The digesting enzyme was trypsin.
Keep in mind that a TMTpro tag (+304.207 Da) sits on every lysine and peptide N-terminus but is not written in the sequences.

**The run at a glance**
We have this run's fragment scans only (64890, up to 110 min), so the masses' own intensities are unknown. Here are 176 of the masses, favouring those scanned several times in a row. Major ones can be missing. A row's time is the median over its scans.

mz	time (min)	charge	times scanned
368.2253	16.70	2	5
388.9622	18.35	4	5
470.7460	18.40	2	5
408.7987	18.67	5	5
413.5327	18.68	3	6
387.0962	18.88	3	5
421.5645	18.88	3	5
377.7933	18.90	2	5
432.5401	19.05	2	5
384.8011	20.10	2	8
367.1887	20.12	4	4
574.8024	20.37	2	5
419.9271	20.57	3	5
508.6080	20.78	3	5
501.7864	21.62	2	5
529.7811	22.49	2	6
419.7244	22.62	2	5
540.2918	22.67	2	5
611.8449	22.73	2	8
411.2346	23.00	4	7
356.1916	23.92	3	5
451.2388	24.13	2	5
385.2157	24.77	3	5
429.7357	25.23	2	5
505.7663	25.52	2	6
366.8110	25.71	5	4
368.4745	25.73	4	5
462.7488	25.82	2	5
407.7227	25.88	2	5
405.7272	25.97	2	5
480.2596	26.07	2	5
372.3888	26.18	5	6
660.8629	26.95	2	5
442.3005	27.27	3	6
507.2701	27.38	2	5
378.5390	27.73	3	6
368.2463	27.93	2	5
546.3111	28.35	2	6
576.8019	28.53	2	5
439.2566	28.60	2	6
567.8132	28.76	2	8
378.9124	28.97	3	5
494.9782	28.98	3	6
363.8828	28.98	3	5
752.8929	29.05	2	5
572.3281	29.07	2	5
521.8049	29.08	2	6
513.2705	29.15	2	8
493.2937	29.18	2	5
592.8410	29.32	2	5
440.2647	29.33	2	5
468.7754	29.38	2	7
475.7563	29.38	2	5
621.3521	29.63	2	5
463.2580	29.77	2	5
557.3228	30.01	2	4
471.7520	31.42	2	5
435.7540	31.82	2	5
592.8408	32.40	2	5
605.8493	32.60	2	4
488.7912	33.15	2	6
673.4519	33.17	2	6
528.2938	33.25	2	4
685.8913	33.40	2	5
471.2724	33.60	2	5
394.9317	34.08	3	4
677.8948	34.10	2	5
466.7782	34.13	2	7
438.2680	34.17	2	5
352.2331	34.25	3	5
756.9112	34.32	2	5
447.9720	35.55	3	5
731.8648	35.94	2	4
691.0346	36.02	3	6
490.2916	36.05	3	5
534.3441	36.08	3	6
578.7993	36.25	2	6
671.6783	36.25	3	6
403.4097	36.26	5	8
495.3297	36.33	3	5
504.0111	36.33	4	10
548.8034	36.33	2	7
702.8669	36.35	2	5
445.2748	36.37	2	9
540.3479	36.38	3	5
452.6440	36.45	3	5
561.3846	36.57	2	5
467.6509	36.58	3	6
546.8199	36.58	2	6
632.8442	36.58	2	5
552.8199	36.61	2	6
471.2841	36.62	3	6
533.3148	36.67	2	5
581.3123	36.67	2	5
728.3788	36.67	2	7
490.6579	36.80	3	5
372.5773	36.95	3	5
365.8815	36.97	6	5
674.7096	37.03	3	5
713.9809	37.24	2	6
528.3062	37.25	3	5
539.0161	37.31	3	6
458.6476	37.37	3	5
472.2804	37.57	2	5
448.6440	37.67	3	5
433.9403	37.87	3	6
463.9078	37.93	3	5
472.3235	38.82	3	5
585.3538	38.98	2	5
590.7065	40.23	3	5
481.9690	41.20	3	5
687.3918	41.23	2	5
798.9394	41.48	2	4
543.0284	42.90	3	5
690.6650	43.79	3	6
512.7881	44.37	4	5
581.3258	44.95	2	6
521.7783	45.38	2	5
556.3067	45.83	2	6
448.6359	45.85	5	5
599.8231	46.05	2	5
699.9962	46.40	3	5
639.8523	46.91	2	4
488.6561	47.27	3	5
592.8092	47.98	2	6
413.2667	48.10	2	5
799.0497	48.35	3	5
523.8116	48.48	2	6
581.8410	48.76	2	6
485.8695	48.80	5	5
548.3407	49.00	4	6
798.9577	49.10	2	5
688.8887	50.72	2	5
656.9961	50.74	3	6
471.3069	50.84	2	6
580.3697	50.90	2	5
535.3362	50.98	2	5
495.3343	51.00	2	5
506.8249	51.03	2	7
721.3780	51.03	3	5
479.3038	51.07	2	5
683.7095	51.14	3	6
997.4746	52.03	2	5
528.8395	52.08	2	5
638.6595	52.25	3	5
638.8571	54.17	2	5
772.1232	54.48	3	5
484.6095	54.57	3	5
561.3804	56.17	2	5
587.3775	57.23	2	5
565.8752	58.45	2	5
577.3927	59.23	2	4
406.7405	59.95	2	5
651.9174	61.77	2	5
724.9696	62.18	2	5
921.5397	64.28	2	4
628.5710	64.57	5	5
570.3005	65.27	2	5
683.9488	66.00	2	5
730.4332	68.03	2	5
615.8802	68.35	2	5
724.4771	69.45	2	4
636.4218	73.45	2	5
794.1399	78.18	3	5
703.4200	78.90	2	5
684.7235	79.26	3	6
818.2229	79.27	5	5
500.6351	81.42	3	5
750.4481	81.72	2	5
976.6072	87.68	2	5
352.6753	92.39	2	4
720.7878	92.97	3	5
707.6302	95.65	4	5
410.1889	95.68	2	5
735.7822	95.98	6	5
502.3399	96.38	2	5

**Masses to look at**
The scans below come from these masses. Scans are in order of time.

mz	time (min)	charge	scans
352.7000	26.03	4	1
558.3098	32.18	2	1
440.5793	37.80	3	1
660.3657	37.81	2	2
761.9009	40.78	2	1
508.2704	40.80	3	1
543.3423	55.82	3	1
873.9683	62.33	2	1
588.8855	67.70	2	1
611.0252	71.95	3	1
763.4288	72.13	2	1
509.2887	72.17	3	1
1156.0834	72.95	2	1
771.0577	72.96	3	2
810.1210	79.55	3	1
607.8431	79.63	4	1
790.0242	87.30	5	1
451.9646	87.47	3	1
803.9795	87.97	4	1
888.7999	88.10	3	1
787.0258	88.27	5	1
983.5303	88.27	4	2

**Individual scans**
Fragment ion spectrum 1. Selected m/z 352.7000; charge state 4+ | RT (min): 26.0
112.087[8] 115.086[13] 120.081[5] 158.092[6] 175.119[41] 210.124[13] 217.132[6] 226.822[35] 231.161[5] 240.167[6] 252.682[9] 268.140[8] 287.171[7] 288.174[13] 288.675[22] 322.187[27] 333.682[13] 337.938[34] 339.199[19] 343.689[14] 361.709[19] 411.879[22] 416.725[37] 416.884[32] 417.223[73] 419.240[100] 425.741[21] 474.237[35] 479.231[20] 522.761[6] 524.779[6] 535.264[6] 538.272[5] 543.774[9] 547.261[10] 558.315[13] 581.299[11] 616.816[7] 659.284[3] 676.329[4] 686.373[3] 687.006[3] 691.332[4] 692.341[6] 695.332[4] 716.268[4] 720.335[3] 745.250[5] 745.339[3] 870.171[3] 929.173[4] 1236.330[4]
Sequence: RDEQRPFR (near certain, 99%)
Explained peaks: 175.119: y1, 322.187: y2, 419.240: y3, 210.124: y3 2+, 288.174: y4 2+, 416.725: y6 2+, 474.237: y7 2+, 231.161: b1 2+, 288.675: b2 2+, 417.223: b4 2+, 158.092: y1-NH3, 558.315: y4-NH3, 686.373: y5-NH3, 343.689: y5-NH3 2+, 112.087: immonium R-NH3, 120.081: immonium F

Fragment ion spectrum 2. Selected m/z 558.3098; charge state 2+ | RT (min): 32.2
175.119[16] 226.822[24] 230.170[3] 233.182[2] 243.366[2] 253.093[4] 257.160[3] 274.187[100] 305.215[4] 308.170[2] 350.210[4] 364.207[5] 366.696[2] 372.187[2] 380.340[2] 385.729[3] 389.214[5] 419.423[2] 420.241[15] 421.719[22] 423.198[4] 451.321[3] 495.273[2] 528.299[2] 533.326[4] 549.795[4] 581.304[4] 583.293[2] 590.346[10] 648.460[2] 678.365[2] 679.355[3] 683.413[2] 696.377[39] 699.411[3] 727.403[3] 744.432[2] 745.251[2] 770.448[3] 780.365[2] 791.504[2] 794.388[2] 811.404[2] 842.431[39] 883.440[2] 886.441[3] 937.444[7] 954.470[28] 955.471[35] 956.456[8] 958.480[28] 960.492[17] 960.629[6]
Sequence: DLGHDVR (near certain, 99%)
Explained peaks: 175.119: y1, 274.187: y2, 389.214: y3, 583.293: y5, 696.377: y6, 420.241: b1, 533.326: b2, 590.346: b3, 727.403: b4, 364.207: b4 2+, 842.431: b5, 421.719: b5 2+, 257.160: y2-NH3, 372.187: y3-NH3, 678.365: y6-H2O, 679.355: y6-NH3, 699.411: a4, 549.795: precursor-NH3 2+, 253.093: internal HD, 308.170: internal LGH, 423.198: internal LGHD, 305.215: whole tag

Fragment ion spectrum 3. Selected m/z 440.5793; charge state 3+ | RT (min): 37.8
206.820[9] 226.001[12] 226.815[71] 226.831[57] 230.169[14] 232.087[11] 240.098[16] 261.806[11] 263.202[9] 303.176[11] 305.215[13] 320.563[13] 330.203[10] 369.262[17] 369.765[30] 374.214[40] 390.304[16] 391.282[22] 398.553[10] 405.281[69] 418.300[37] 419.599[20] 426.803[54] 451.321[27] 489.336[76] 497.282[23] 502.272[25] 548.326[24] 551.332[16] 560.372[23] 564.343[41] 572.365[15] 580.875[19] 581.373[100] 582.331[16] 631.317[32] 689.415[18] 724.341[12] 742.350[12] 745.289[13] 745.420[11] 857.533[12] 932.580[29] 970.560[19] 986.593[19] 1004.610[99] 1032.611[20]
Sequence: LAAEEQAQR (near certain, 99%)
Explained peaks: 303.176: y2, 374.214: y3, 502.272: y4, 631.317: y5, 418.300: b1, 489.336: b2, 560.372: b3, 689.415: b4, 742.350: y6-H2O, 390.304: a1, 305.215: whole tag

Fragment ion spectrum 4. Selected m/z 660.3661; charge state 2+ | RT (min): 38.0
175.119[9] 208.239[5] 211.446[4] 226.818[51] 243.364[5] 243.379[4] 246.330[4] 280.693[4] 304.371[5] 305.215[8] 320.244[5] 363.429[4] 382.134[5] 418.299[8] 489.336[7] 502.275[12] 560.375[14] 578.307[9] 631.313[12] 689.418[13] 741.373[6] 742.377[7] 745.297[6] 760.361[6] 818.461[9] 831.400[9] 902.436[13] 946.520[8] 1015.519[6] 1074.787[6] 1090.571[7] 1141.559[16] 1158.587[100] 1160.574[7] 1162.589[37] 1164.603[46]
The same neutral mass as scan 3, in a different charge state and at about the same time. The peaks in common include that scan's b1, b2, b3, b4, y4 and y5.
Sequence: LAAEEQAQR (near certain, 99%)
Explained peaks: 175.119: y1, 502.275: y4, 631.313: y5, 760.361: y6, 831.400: y7, 902.436: y8, 418.299: b1, 489.336: b2, 560.375: b3, 689.418: b4, 818.461: b5, 946.520: b6, 305.215: whole tag

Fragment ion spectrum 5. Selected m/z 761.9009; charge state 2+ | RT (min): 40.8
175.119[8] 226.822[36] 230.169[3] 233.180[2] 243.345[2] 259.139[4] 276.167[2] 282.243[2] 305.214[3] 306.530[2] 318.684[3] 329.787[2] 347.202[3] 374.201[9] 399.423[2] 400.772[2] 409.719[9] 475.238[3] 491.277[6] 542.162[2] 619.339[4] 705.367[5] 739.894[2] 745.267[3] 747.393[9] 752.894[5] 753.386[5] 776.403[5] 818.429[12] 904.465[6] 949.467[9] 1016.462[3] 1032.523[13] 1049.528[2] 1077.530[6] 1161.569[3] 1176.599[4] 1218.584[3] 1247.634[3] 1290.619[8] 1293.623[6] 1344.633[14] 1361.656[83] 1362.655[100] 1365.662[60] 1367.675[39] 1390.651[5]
Sequence: GEQQAMQVATR (near certain, 99%)
Explained peaks: 175.119: y1, 276.167: y2, 347.202: y3, 705.367: y6, 776.403: y7, 904.465: y8, 1032.523: y9, 1161.569: y10, 491.277: b2, 619.339: b3, 747.393: b4, 818.429: b5, 949.467: b6, 1077.530: b7, 1176.599: b8, 1247.634: b9, 259.139: y2-NH3, 1049.528: a7, 752.894: precursor-H2O 2+, 753.386: precursor-NH3 2+, 305.214: whole tag

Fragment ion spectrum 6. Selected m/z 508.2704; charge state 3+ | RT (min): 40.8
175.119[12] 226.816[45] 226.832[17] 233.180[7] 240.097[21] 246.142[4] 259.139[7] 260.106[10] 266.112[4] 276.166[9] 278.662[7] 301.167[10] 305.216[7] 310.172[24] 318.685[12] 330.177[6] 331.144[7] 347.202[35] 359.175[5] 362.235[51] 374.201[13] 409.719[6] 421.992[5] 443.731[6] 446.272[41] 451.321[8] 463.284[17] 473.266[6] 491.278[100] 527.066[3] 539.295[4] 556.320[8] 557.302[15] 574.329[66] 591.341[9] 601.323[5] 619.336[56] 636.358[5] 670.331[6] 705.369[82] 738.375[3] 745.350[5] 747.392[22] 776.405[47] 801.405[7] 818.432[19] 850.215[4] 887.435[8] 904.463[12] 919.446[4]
Same neutral mass as scan 5, in a different charge state and at about the same time. The peaks in common include scan 5's b4, b5, y1, y2, y3, y6, y7 and y8.
Sequence: GEQQAMQVATR (near certain, 99%)
Explained peaks: 175.119: y1, 276.166: y2, 347.202: y3, 446.272: y4, 574.329: y5, 705.369: y6, 776.405: y7, 904.463: y8, 362.235: b1, 491.278: b2, 619.336: b3, 747.392: b4, 818.432: b5, 259.139: y2-NH3, 330.177: y3-NH3, 556.320: y5-H2O, 557.302: y5-NH3, 278.662: y5-H2O 2+, 887.435: y8-NH3, 443.731: y8-H2O 2+, 473.266: b2-H2O, 601.323: b3-H2O, 801.405: b5-NH3, 463.284: a2, 591.341: a3, 260.106: internal MQ, 331.144: internal QAM, 359.175: internal MQV, 305.216: whole tag

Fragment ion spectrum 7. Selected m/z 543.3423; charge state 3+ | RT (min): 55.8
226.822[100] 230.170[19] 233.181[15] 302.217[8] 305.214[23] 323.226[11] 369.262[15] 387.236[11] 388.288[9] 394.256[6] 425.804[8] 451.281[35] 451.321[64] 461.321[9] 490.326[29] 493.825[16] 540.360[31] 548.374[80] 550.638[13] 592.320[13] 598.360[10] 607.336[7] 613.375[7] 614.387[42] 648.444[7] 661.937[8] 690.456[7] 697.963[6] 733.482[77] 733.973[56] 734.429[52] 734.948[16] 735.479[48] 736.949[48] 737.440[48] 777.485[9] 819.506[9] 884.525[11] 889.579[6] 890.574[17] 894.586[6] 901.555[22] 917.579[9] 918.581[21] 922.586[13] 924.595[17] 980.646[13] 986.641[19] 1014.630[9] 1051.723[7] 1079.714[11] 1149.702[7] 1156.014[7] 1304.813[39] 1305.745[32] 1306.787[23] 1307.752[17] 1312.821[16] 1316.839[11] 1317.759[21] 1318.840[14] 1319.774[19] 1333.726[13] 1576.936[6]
Sequence: RGIVGNIYK (very likely, 90%)
Explained peaks: 451.321: y1, 614.387: y2, 461.321: b1, 394.256: b5 2+, 901.555: b6, 451.281: b6 2+, 1014.630: b7, 884.525: b6-NH3, 986.641: a7, 305.214: whole tag

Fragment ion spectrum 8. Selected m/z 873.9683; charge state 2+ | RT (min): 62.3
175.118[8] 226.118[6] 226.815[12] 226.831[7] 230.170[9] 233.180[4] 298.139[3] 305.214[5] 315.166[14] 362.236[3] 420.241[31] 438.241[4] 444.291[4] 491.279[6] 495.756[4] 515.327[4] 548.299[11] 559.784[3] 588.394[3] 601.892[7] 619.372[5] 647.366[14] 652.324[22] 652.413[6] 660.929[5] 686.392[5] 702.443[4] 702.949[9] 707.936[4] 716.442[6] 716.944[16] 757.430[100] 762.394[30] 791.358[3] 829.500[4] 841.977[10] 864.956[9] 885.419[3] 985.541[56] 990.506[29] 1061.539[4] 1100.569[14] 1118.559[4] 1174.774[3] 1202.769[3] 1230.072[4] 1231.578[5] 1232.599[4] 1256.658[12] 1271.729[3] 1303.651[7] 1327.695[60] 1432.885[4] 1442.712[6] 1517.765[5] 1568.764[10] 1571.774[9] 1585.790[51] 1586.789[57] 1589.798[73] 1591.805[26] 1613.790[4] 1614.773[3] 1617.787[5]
Sequence: DAGVDIDAGNALVGR (near certain, 99%)
Explained peaks: 175.118: y1, 444.291: y4, 515.327: y5, 686.392: y7, 757.430: y8, 985.541: y10, 1100.569: y11, 1256.658: y13, 1327.695: y14, 420.241: b1, 491.279: b2, 548.299: b3, 647.366: b4, 762.394: b5, 990.506: b7, 1061.539: b8, 1118.559: b9, 1232.599: b10, 1303.651: b11, 619.372: a4, 864.956: precursor-H2O 2+, 305.214: whole tag

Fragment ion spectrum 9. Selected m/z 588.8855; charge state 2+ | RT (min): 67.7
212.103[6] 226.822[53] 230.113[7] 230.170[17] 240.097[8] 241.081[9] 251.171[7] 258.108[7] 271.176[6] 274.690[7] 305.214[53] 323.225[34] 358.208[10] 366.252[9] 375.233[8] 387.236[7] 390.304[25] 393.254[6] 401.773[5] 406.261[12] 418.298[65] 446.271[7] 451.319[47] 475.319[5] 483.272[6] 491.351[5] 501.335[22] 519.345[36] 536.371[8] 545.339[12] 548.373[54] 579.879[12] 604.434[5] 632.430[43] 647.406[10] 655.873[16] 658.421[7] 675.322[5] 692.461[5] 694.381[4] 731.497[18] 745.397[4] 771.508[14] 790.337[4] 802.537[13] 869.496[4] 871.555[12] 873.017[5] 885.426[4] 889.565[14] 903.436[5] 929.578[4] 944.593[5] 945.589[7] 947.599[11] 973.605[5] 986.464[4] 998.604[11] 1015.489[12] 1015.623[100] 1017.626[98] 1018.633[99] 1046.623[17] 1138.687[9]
Sequence: TLIVASIR (near certain, 99%)
Explained peaks: 375.233: y3, 446.271: y4, 545.339: y5, 658.421: y6, 771.508: y7, 406.261: b1, 519.345: b2, 632.430: b3, 731.497: b4, 802.537: b5, 889.565: b6, 271.176: y2-NH3, 358.208: y3-NH3, 501.335: b2-H2O, 871.555: b6-H2O, 491.351: a2, 604.434: a3, 579.879: precursor-H2O 2+, 305.214: whole tag

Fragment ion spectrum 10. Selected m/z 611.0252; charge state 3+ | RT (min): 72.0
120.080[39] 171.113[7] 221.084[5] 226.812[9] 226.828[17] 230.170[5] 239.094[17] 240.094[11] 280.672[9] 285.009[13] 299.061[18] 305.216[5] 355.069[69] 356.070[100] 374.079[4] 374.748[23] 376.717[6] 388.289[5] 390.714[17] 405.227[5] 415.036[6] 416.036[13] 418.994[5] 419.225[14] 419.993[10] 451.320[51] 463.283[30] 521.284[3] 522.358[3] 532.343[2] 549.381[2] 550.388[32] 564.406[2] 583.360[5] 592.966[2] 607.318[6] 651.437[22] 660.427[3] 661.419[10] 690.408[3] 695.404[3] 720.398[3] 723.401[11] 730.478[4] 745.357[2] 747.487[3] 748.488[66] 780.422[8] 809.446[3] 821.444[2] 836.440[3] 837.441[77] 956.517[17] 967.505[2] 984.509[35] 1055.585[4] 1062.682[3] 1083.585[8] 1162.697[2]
Sequence: GTPYGGFVPTVK (near certain, 99%)
Explained peaks: 451.320: y1, 550.388: y2, 651.437: y3, 748.488: y4, 374.748: y4 2+, 463.283: b2, 723.401: b4, 780.422: b5, 837.441: b6, 984.509: b7, 1083.585: b8, 730.478: y4-H2O, 532.343: a3, 695.404: a4, 809.446: a6, 956.517: a7, 1055.585: a8, 120.080: immonium F, 305.216: whole tag

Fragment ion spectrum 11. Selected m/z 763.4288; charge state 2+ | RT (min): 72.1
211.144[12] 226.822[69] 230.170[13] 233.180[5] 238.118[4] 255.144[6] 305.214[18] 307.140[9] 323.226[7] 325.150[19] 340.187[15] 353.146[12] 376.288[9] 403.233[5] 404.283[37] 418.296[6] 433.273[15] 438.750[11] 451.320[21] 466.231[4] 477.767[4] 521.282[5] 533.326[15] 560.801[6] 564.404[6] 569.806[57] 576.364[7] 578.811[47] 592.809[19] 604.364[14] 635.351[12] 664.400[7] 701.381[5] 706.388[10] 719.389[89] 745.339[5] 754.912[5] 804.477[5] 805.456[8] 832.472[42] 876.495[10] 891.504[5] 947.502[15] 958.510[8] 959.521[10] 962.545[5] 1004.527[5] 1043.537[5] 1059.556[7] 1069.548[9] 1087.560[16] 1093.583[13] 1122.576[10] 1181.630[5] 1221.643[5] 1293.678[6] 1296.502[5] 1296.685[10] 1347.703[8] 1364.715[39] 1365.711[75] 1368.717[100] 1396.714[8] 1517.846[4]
Sequence: QMAAVAFASVAR (very likely, 90%)
Explained peaks: 891.504: y9, 962.545: y10, 1093.583: y11, 433.273: b1, 635.351: b3, 706.388: b4, 805.456: b5, 876.495: b6, 1181.630: b9, 754.912: precursor-NH3 2+, 305.214: whole tag

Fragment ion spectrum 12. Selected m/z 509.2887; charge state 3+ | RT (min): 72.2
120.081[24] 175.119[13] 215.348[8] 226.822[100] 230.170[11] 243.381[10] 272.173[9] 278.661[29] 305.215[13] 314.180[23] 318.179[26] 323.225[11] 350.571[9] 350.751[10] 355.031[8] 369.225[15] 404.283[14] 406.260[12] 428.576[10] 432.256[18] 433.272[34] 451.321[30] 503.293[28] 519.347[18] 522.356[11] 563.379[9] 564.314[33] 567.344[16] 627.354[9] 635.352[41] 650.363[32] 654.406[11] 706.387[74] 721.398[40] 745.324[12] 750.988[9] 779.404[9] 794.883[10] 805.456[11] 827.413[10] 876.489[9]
Same neutral mass as scan 11, in a different charge state and at about the same time. Shared peaks include that scan's b1, b3, b4, b5 and b6.
Sequence: QMAAVAFASVAR (near certain, 99%)
Explained peaks: 175.119: y1, 432.256: y4, 503.293: y5, 650.363: y6, 721.398: y7, 433.272: b1, 564.314: b2, 635.352: b3, 706.387: b4, 805.456: b5, 876.489: b6, 318.179: internal VAF, 120.081: immonium F, 305.215: whole tag

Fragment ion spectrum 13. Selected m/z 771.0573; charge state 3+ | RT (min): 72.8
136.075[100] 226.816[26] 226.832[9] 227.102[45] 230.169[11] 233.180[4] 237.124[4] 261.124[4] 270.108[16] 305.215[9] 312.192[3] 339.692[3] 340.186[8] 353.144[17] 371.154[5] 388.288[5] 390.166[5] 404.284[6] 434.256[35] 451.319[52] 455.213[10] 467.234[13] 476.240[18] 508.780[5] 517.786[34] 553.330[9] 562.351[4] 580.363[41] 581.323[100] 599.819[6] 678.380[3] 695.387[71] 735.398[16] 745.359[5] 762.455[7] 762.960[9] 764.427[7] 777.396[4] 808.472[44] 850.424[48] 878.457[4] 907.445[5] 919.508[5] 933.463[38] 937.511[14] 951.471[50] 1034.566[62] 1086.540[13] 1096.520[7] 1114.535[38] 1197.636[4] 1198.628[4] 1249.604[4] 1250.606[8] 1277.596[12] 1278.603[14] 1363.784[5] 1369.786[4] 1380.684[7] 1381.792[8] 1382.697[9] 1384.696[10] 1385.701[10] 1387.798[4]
Sequence: EFPGDTYYPEIDEK (near certain, 99%)
Explained peaks: 451.319: y1, 580.363: y2, 695.387: y3, 808.472: y4, 937.511: y5, 1034.566: y6, 517.786: y6 2+, 1197.636: y7, 434.256: b1, 581.323: b2, 678.380: b3, 735.398: b4, 850.424: b5, 951.471: b6, 1114.535: b7, 1277.596: b8, 562.351: y2-H2O, 919.508: y5-H2O, 508.780: y6-H2O 2+, 933.463: b6-H2O, 1096.520: b7-H2O, 553.330: a2, 1086.540: a7, 1249.604: a8, 227.102: internal PE, 261.124: internal YP, 270.108: internal PGD, 340.186: internal PEI, 371.154: internal PGDT, 390.166: internal YPE, 455.213: internal PEID, 136.075: immonium Y, 305.215: whole tag, 1278.603: b8 isotope

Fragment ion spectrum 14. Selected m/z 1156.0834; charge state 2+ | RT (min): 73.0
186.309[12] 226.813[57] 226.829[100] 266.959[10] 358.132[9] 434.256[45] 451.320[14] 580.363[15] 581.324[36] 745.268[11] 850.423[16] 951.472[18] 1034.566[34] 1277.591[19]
The same neutral mass as scan 13, at another charge and at about the same time. The peaks in common include that scan's b1, b2, b5, b6, b8, y1, y2 and y6.
Sequence: EFPGDTYYPEIDEK (near certain, 99%)
Explained peaks: 451.320: y1, 580.363: y2, 1034.566: y6, 434.256: b1, 581.324: b2, 850.423: b5, 951.472: b6, 1277.591: b8

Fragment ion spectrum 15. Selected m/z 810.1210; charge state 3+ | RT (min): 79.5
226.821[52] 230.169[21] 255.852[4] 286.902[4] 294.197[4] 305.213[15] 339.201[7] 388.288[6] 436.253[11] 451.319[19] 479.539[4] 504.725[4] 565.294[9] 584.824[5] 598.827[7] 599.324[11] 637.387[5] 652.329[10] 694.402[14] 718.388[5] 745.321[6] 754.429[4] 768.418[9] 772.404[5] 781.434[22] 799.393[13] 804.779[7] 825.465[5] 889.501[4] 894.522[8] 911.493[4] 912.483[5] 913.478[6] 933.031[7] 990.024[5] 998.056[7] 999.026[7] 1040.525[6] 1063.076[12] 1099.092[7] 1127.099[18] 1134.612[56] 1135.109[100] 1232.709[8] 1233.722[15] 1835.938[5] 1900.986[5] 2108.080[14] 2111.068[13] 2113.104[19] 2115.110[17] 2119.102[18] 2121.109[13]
Sequence: MESFLQRPAAVLSGGEK (near certain, 99%)
Explained peaks: 451.319: y1, 637.387: y3, 694.402: y4, 781.434: y5, 894.522: y6, 1232.709: y10, 436.253: b1, 565.294: b2, 652.329: b3, 799.393: b4, 912.483: b5, 1040.525: b6, 598.827: b7 2+, 718.388: b10 2+, 339.201: internal PAAV, 305.213: whole tag

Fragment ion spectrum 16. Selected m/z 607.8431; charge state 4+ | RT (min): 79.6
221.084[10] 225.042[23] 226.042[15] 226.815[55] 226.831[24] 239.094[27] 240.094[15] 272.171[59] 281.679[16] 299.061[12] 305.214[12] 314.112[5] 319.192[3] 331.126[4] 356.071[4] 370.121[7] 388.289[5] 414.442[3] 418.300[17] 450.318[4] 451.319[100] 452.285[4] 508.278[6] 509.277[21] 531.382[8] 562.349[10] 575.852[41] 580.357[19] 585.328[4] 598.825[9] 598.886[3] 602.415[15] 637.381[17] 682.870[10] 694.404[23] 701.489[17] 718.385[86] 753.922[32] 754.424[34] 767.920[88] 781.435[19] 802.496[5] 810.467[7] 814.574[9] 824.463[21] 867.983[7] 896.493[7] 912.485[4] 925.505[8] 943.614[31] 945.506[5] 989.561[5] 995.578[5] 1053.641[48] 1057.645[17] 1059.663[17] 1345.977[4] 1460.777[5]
Same neutral mass as scan 15, in a different charge state and at about the same time. Shared peaks include scan 15's b5, b7 2+, b10 2+, y1, y3, y4 and y5.
Sequence: MESFLQRPAAVLSGGEK (near certain, 99%)
Explained peaks: 451.319: y1, 580.357: y2, 637.381: y3, 319.192: y3 2+, 694.404: y4, 781.435: y5, 912.485: b5, 598.825: b7 2+, 682.870: b9 2+, 718.385: b10 2+, 767.920: b11 2+, 824.463: b12 2+, 867.983: b13 2+, 896.493: b14 2+, 562.349: y2-H2O, 281.679: y2-H2O 2+, 331.126: internal SGGE, 452.285: internal PAAVL, 305.214: whole tag
Further peaks fit a co-eluting peptide: IIAVLEPR/2 at m/z 607.89, with 272.171: y2, 531.382: b2, 602.415: b3, 701.489: b4, 814.574: b5, 943.614: b6

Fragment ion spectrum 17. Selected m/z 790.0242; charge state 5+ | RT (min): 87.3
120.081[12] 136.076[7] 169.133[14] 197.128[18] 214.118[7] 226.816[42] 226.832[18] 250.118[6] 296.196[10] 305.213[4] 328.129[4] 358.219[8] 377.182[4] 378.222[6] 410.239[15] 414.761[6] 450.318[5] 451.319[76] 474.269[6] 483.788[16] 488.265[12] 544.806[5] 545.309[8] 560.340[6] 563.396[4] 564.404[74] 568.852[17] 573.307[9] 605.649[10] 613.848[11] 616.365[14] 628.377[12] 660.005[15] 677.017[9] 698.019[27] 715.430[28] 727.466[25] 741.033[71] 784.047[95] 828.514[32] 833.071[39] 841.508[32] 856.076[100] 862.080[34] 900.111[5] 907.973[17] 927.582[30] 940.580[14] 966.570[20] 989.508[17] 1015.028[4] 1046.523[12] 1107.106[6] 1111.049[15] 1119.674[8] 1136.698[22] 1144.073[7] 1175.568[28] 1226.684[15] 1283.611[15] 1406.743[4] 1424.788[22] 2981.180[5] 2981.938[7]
Sequence: VM(+15.99)VTSHLGRPTEGEYNEEFSLLPVVNYLK (near certain, 99%)
Explained peaks: 451.319: y1, 564.404: y2, 727.466: y3, 841.508: y4, 940.580: y5, 1136.698: y7, 568.852: y7 2+, 488.265: b6 2+, 544.806: b7 2+, 907.973: b14 2+, 605.649: b14 3+, 989.508: b15 2+, 660.005: b15 3+, 1046.523: b16 2+, 698.019: b16 3+, 1111.049: b17 2+, 741.033: b17 3+, 1175.568: b18 2+, 784.047: b18 3+, 833.071: b19 3+, 862.080: b20 3+, 1119.674: y7-NH3, 560.340: y7-NH3 2+, 1283.611: b20-H2O 2+, 169.133: internal PV-CO, 197.128: internal PV, 214.118: internal VN, 296.196: internal PVV, 377.182: internal VNY, 410.239: internal PVVN, 120.081: immonium F, 136.076: immonium Y, 305.213: whole tag

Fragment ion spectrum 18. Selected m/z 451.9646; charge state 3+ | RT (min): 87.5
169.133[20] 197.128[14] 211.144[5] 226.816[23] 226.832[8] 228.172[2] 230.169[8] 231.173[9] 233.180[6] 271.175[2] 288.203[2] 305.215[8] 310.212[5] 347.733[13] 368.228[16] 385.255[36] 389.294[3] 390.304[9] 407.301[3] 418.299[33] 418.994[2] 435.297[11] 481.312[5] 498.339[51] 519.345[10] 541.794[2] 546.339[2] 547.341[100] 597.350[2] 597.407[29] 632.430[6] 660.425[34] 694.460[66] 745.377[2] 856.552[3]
Sequence: IEIPVLPLR (near certain, 99%)
Explained peaks: 288.203: y2, 385.255: y3, 498.339: y4, 597.407: y5, 694.460: y6, 347.733: y6 2+, 418.299: b1, 547.341: b2, 660.425: b3, 856.552: b5, 271.175: y2-NH3, 368.228: y3-NH3, 481.312: y4-NH3, 390.304: a1, 519.345: a2, 632.430: a3, 169.133: internal PV-CO, 197.128: internal PV, 211.144: internal IP, 310.212: internal IPV, 305.215: whole tag

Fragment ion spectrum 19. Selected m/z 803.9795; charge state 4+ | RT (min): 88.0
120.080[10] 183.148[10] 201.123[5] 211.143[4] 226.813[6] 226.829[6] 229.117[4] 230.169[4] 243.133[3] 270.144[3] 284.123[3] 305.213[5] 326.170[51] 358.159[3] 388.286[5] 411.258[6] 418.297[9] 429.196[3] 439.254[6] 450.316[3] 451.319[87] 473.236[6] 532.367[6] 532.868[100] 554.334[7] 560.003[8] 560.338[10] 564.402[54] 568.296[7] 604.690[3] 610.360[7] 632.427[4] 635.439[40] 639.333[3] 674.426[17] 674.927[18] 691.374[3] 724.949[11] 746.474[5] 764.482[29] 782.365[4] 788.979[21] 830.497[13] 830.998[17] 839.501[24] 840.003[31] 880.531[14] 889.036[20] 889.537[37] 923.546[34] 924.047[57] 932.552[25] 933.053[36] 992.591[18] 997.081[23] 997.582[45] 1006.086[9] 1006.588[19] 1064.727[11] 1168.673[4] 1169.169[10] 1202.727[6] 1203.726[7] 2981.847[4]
Sequence: ITLKPGETQTVSFPIDIEALK (near certain, 99%)
Explained peaks: 451.319: y1, 564.402: y2, 635.439: y3, 764.482: y4, 992.591: y6, 1202.727: y8, 418.297: b1, 632.427: b3, 1064.727: b4, 532.868: b4 2+, 674.426: b7 2+, 724.949: b8 2+, 788.979: b9 2+, 839.501: b10 2+, 889.036: b11 2+, 932.552: b12 2+, 1006.086: b13 2+, 1168.673: b16 2+, 746.474: y4-H2O, 830.497: b10-H2O 2+, 880.531: b11-NH3 2+, 923.546: b12-H2O 2+, 924.047: b12-NH3 2+, 997.081: b13-H2O 2+, 997.582: b13-NH3 2+, 183.148: internal PI-CO, 201.123: internal TV, 211.143: internal PI, 229.117: internal ID, 243.133: internal IE, 284.123: internal PGE, 326.170: internal PID, 358.159: internal DIE, 429.196: internal DIEA, 439.254: internal PIDI, 473.236: internal FPID, 568.296: internal PIDIE, 639.333: internal PIDIEA, 120.080: immonium F, 305.213: whole tag, 674.927: b7 2+ isotope, 830.998: b10-H2O 2+ isotope, 840.003: b10 2+ isotope, 889.537: b11 2+ isotope, 933.053: b12 2+ isotope, 1006.588: b13 2+ isotope, 1169.169: b16 2+ isotope, 1203.726: y8 isotope

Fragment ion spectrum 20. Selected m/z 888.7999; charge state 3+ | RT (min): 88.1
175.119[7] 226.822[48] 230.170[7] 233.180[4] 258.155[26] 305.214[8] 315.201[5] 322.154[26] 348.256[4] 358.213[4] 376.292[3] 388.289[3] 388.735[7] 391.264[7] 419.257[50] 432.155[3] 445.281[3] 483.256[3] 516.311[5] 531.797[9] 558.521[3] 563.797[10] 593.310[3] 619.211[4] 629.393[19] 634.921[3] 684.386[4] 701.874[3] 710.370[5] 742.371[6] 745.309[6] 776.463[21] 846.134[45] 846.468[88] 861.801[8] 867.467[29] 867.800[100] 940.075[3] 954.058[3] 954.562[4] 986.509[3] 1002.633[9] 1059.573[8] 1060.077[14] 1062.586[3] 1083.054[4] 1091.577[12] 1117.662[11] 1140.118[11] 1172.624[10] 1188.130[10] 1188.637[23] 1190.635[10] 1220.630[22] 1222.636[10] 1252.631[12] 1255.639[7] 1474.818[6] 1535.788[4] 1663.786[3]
Sequence: NPLFLLDEIDKM(+15.99)SSDM(+15.99)R (near certain, 99%)
Explained peaks: 175.119: y1, 322.154: y2, 419.257: b1, 516.311: b2, 629.393: b3, 776.463: b4, 1002.633: b6, 1117.662: b7, 1474.818: b10, 954.058: b11 2+, 258.155: y2-CH4SO, 1062.586: b13-NH3 2+, 391.264: a1, 867.467: precursor-CH4SO 3+, 358.213: internal PLF, 305.214: whole tag, 954.562: b11 2+ isotope

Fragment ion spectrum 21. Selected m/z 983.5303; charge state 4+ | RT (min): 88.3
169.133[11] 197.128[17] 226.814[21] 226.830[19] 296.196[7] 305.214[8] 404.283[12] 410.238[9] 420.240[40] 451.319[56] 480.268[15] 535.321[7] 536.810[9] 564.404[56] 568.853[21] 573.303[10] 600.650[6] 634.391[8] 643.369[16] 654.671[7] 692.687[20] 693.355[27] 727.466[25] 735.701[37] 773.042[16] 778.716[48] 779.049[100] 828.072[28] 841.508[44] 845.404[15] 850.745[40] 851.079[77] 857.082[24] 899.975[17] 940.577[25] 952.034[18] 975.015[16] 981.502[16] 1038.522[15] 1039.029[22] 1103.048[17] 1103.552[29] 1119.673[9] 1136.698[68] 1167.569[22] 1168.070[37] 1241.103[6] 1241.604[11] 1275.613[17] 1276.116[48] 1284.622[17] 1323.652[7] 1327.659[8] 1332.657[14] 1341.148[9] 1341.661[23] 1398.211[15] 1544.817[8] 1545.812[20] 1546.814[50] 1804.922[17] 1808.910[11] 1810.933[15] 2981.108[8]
Sequence: VMVTSHLGRPTEGEYNEEFSLLPVVNYLK as its M+1 isotope (near certain, 99%)
Explained peaks: 451.319: y1, 564.404: y2, 727.466: y3, 841.508: y4, 940.577: y5, 1136.698: y7, 568.853: y7 2+, 404.283: b1, 535.321: b2, 634.391: b3, 480.268: b6 2+, 536.810: b7 2+, 643.369: b9 2+, 899.975: b14 2+, 981.502: b15 2+, 654.671: b15 3+, 1038.522: b16 2+, 692.687: b16 3+, 1103.048: b17 2+, 735.701: b17 3+, 1167.569: b18 2+, 778.716: b18 3+, 1241.103: b19 2+, 1284.622: b20 2+, 1119.673: y7-NH3, 1545.812: y24-H2O 2+, 1275.613: b20-H2O 2+, 1276.116: b20-NH3 2+, 1332.657: b21-NH3 2+, 169.133: internal PV-CO, 197.128: internal PV, 296.196: internal PVV, 410.238: internal PVVN, 573.303: internal PVVNY, 305.214: whole tag, 779.049: b18 3+ isotope, 1039.029: b16 2+ isotope, 1103.552: b17 2+ isotope, 1168.070: b18 2+ isotope, 1241.604: b19 2+ isotope

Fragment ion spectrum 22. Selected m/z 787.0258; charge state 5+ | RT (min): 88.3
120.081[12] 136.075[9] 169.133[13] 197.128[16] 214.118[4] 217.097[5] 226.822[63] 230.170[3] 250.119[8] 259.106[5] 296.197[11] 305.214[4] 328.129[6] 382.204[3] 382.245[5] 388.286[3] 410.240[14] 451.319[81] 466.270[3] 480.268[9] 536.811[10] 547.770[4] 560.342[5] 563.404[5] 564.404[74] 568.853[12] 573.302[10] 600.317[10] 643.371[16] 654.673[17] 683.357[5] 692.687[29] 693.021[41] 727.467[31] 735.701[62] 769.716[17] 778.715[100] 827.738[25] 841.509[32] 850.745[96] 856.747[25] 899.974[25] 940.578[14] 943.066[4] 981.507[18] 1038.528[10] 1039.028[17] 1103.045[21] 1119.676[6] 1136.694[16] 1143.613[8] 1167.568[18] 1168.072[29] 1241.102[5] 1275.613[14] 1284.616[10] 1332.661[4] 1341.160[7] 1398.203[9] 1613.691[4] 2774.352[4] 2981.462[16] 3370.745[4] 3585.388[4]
Sequence: VMVTSHLGRPTEGEYNEEFSLLPVVNYLK as its M+1 isotope (near certain, 99%)
Explained peaks: 451.319: y1, 564.404: y2, 727.467: y3, 841.509: y4, 940.578: y5, 1136.694: y7, 568.853: y7 2+, 480.268: b6 2+, 536.811: b7 2+, 643.371: b9 2+, 899.974: b14 2+, 600.317: b14 3+, 981.507: b15 2+, 654.673: b15 3+, 1038.528: b16 2+, 692.687: b16 3+, 1103.045: b17 2+, 735.701: b17 3+, 1167.568: b18 2+, 778.715: b18 3+, 1241.102: b19 2+, 827.738: b19 3+, 1284.616: b20 2+, 856.747: b20 3+, 1341.160: b21 2+, 1119.676: y7-NH3, 560.342: y7-NH3 2+, 1275.613: b20-H2O 2+, 169.133: internal PV-CO, 197.128: internal PV, 214.118: internal VN, 296.197: internal PVV, 410.240: internal PVVN, 573.302: internal PVVNY, 120.081: immonium F, 136.075: immonium Y, 305.214: whole tag, 693.021: b16 3+ isotope, 1039.028: b16 2+ isotope, 1168.072: b18 2+ isotope

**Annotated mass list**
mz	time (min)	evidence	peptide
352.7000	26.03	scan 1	RDEQRPFR
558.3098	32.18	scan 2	DLGHDVR
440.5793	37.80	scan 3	LAAEEQAQR
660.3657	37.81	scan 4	LAAEEQAQR
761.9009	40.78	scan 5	GEQQAMQVATR
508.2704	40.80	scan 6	GEQQAMQVATR
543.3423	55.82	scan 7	RGIVGNIYK
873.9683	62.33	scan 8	DAGVDIDAGNALVGR
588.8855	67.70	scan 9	TLIVASIR
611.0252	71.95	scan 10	GTPYGGFVPTVK
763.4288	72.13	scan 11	QMAAVAFASVAR
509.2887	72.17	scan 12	QMAAVAFASVAR
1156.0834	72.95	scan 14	EFPGDTYYPEIDEK
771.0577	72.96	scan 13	EFPGDTYYPEIDEK
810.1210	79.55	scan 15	MESFLQRPAAVLSGGEK
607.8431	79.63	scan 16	MESFLQRPAAVLSGGEK
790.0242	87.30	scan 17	VM(+15.99)VTSHLGRPTEGEYNEEFSLLPVVNYLK
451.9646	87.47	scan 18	IEIPVLPLR
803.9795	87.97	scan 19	ITLKPGETQTVSFPIDIEALK
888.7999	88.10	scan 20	NPLFLLDEIDKM(+15.99)SSDM(+15.99)R
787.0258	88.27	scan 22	VMVTSHLGRPTEGEYNEEFSLLPVVNYLK as its M+1 isotope
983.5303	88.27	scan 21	VMVTSHLGRPTEGEYNEEFSLLPVVNYLK as its M+1 isotope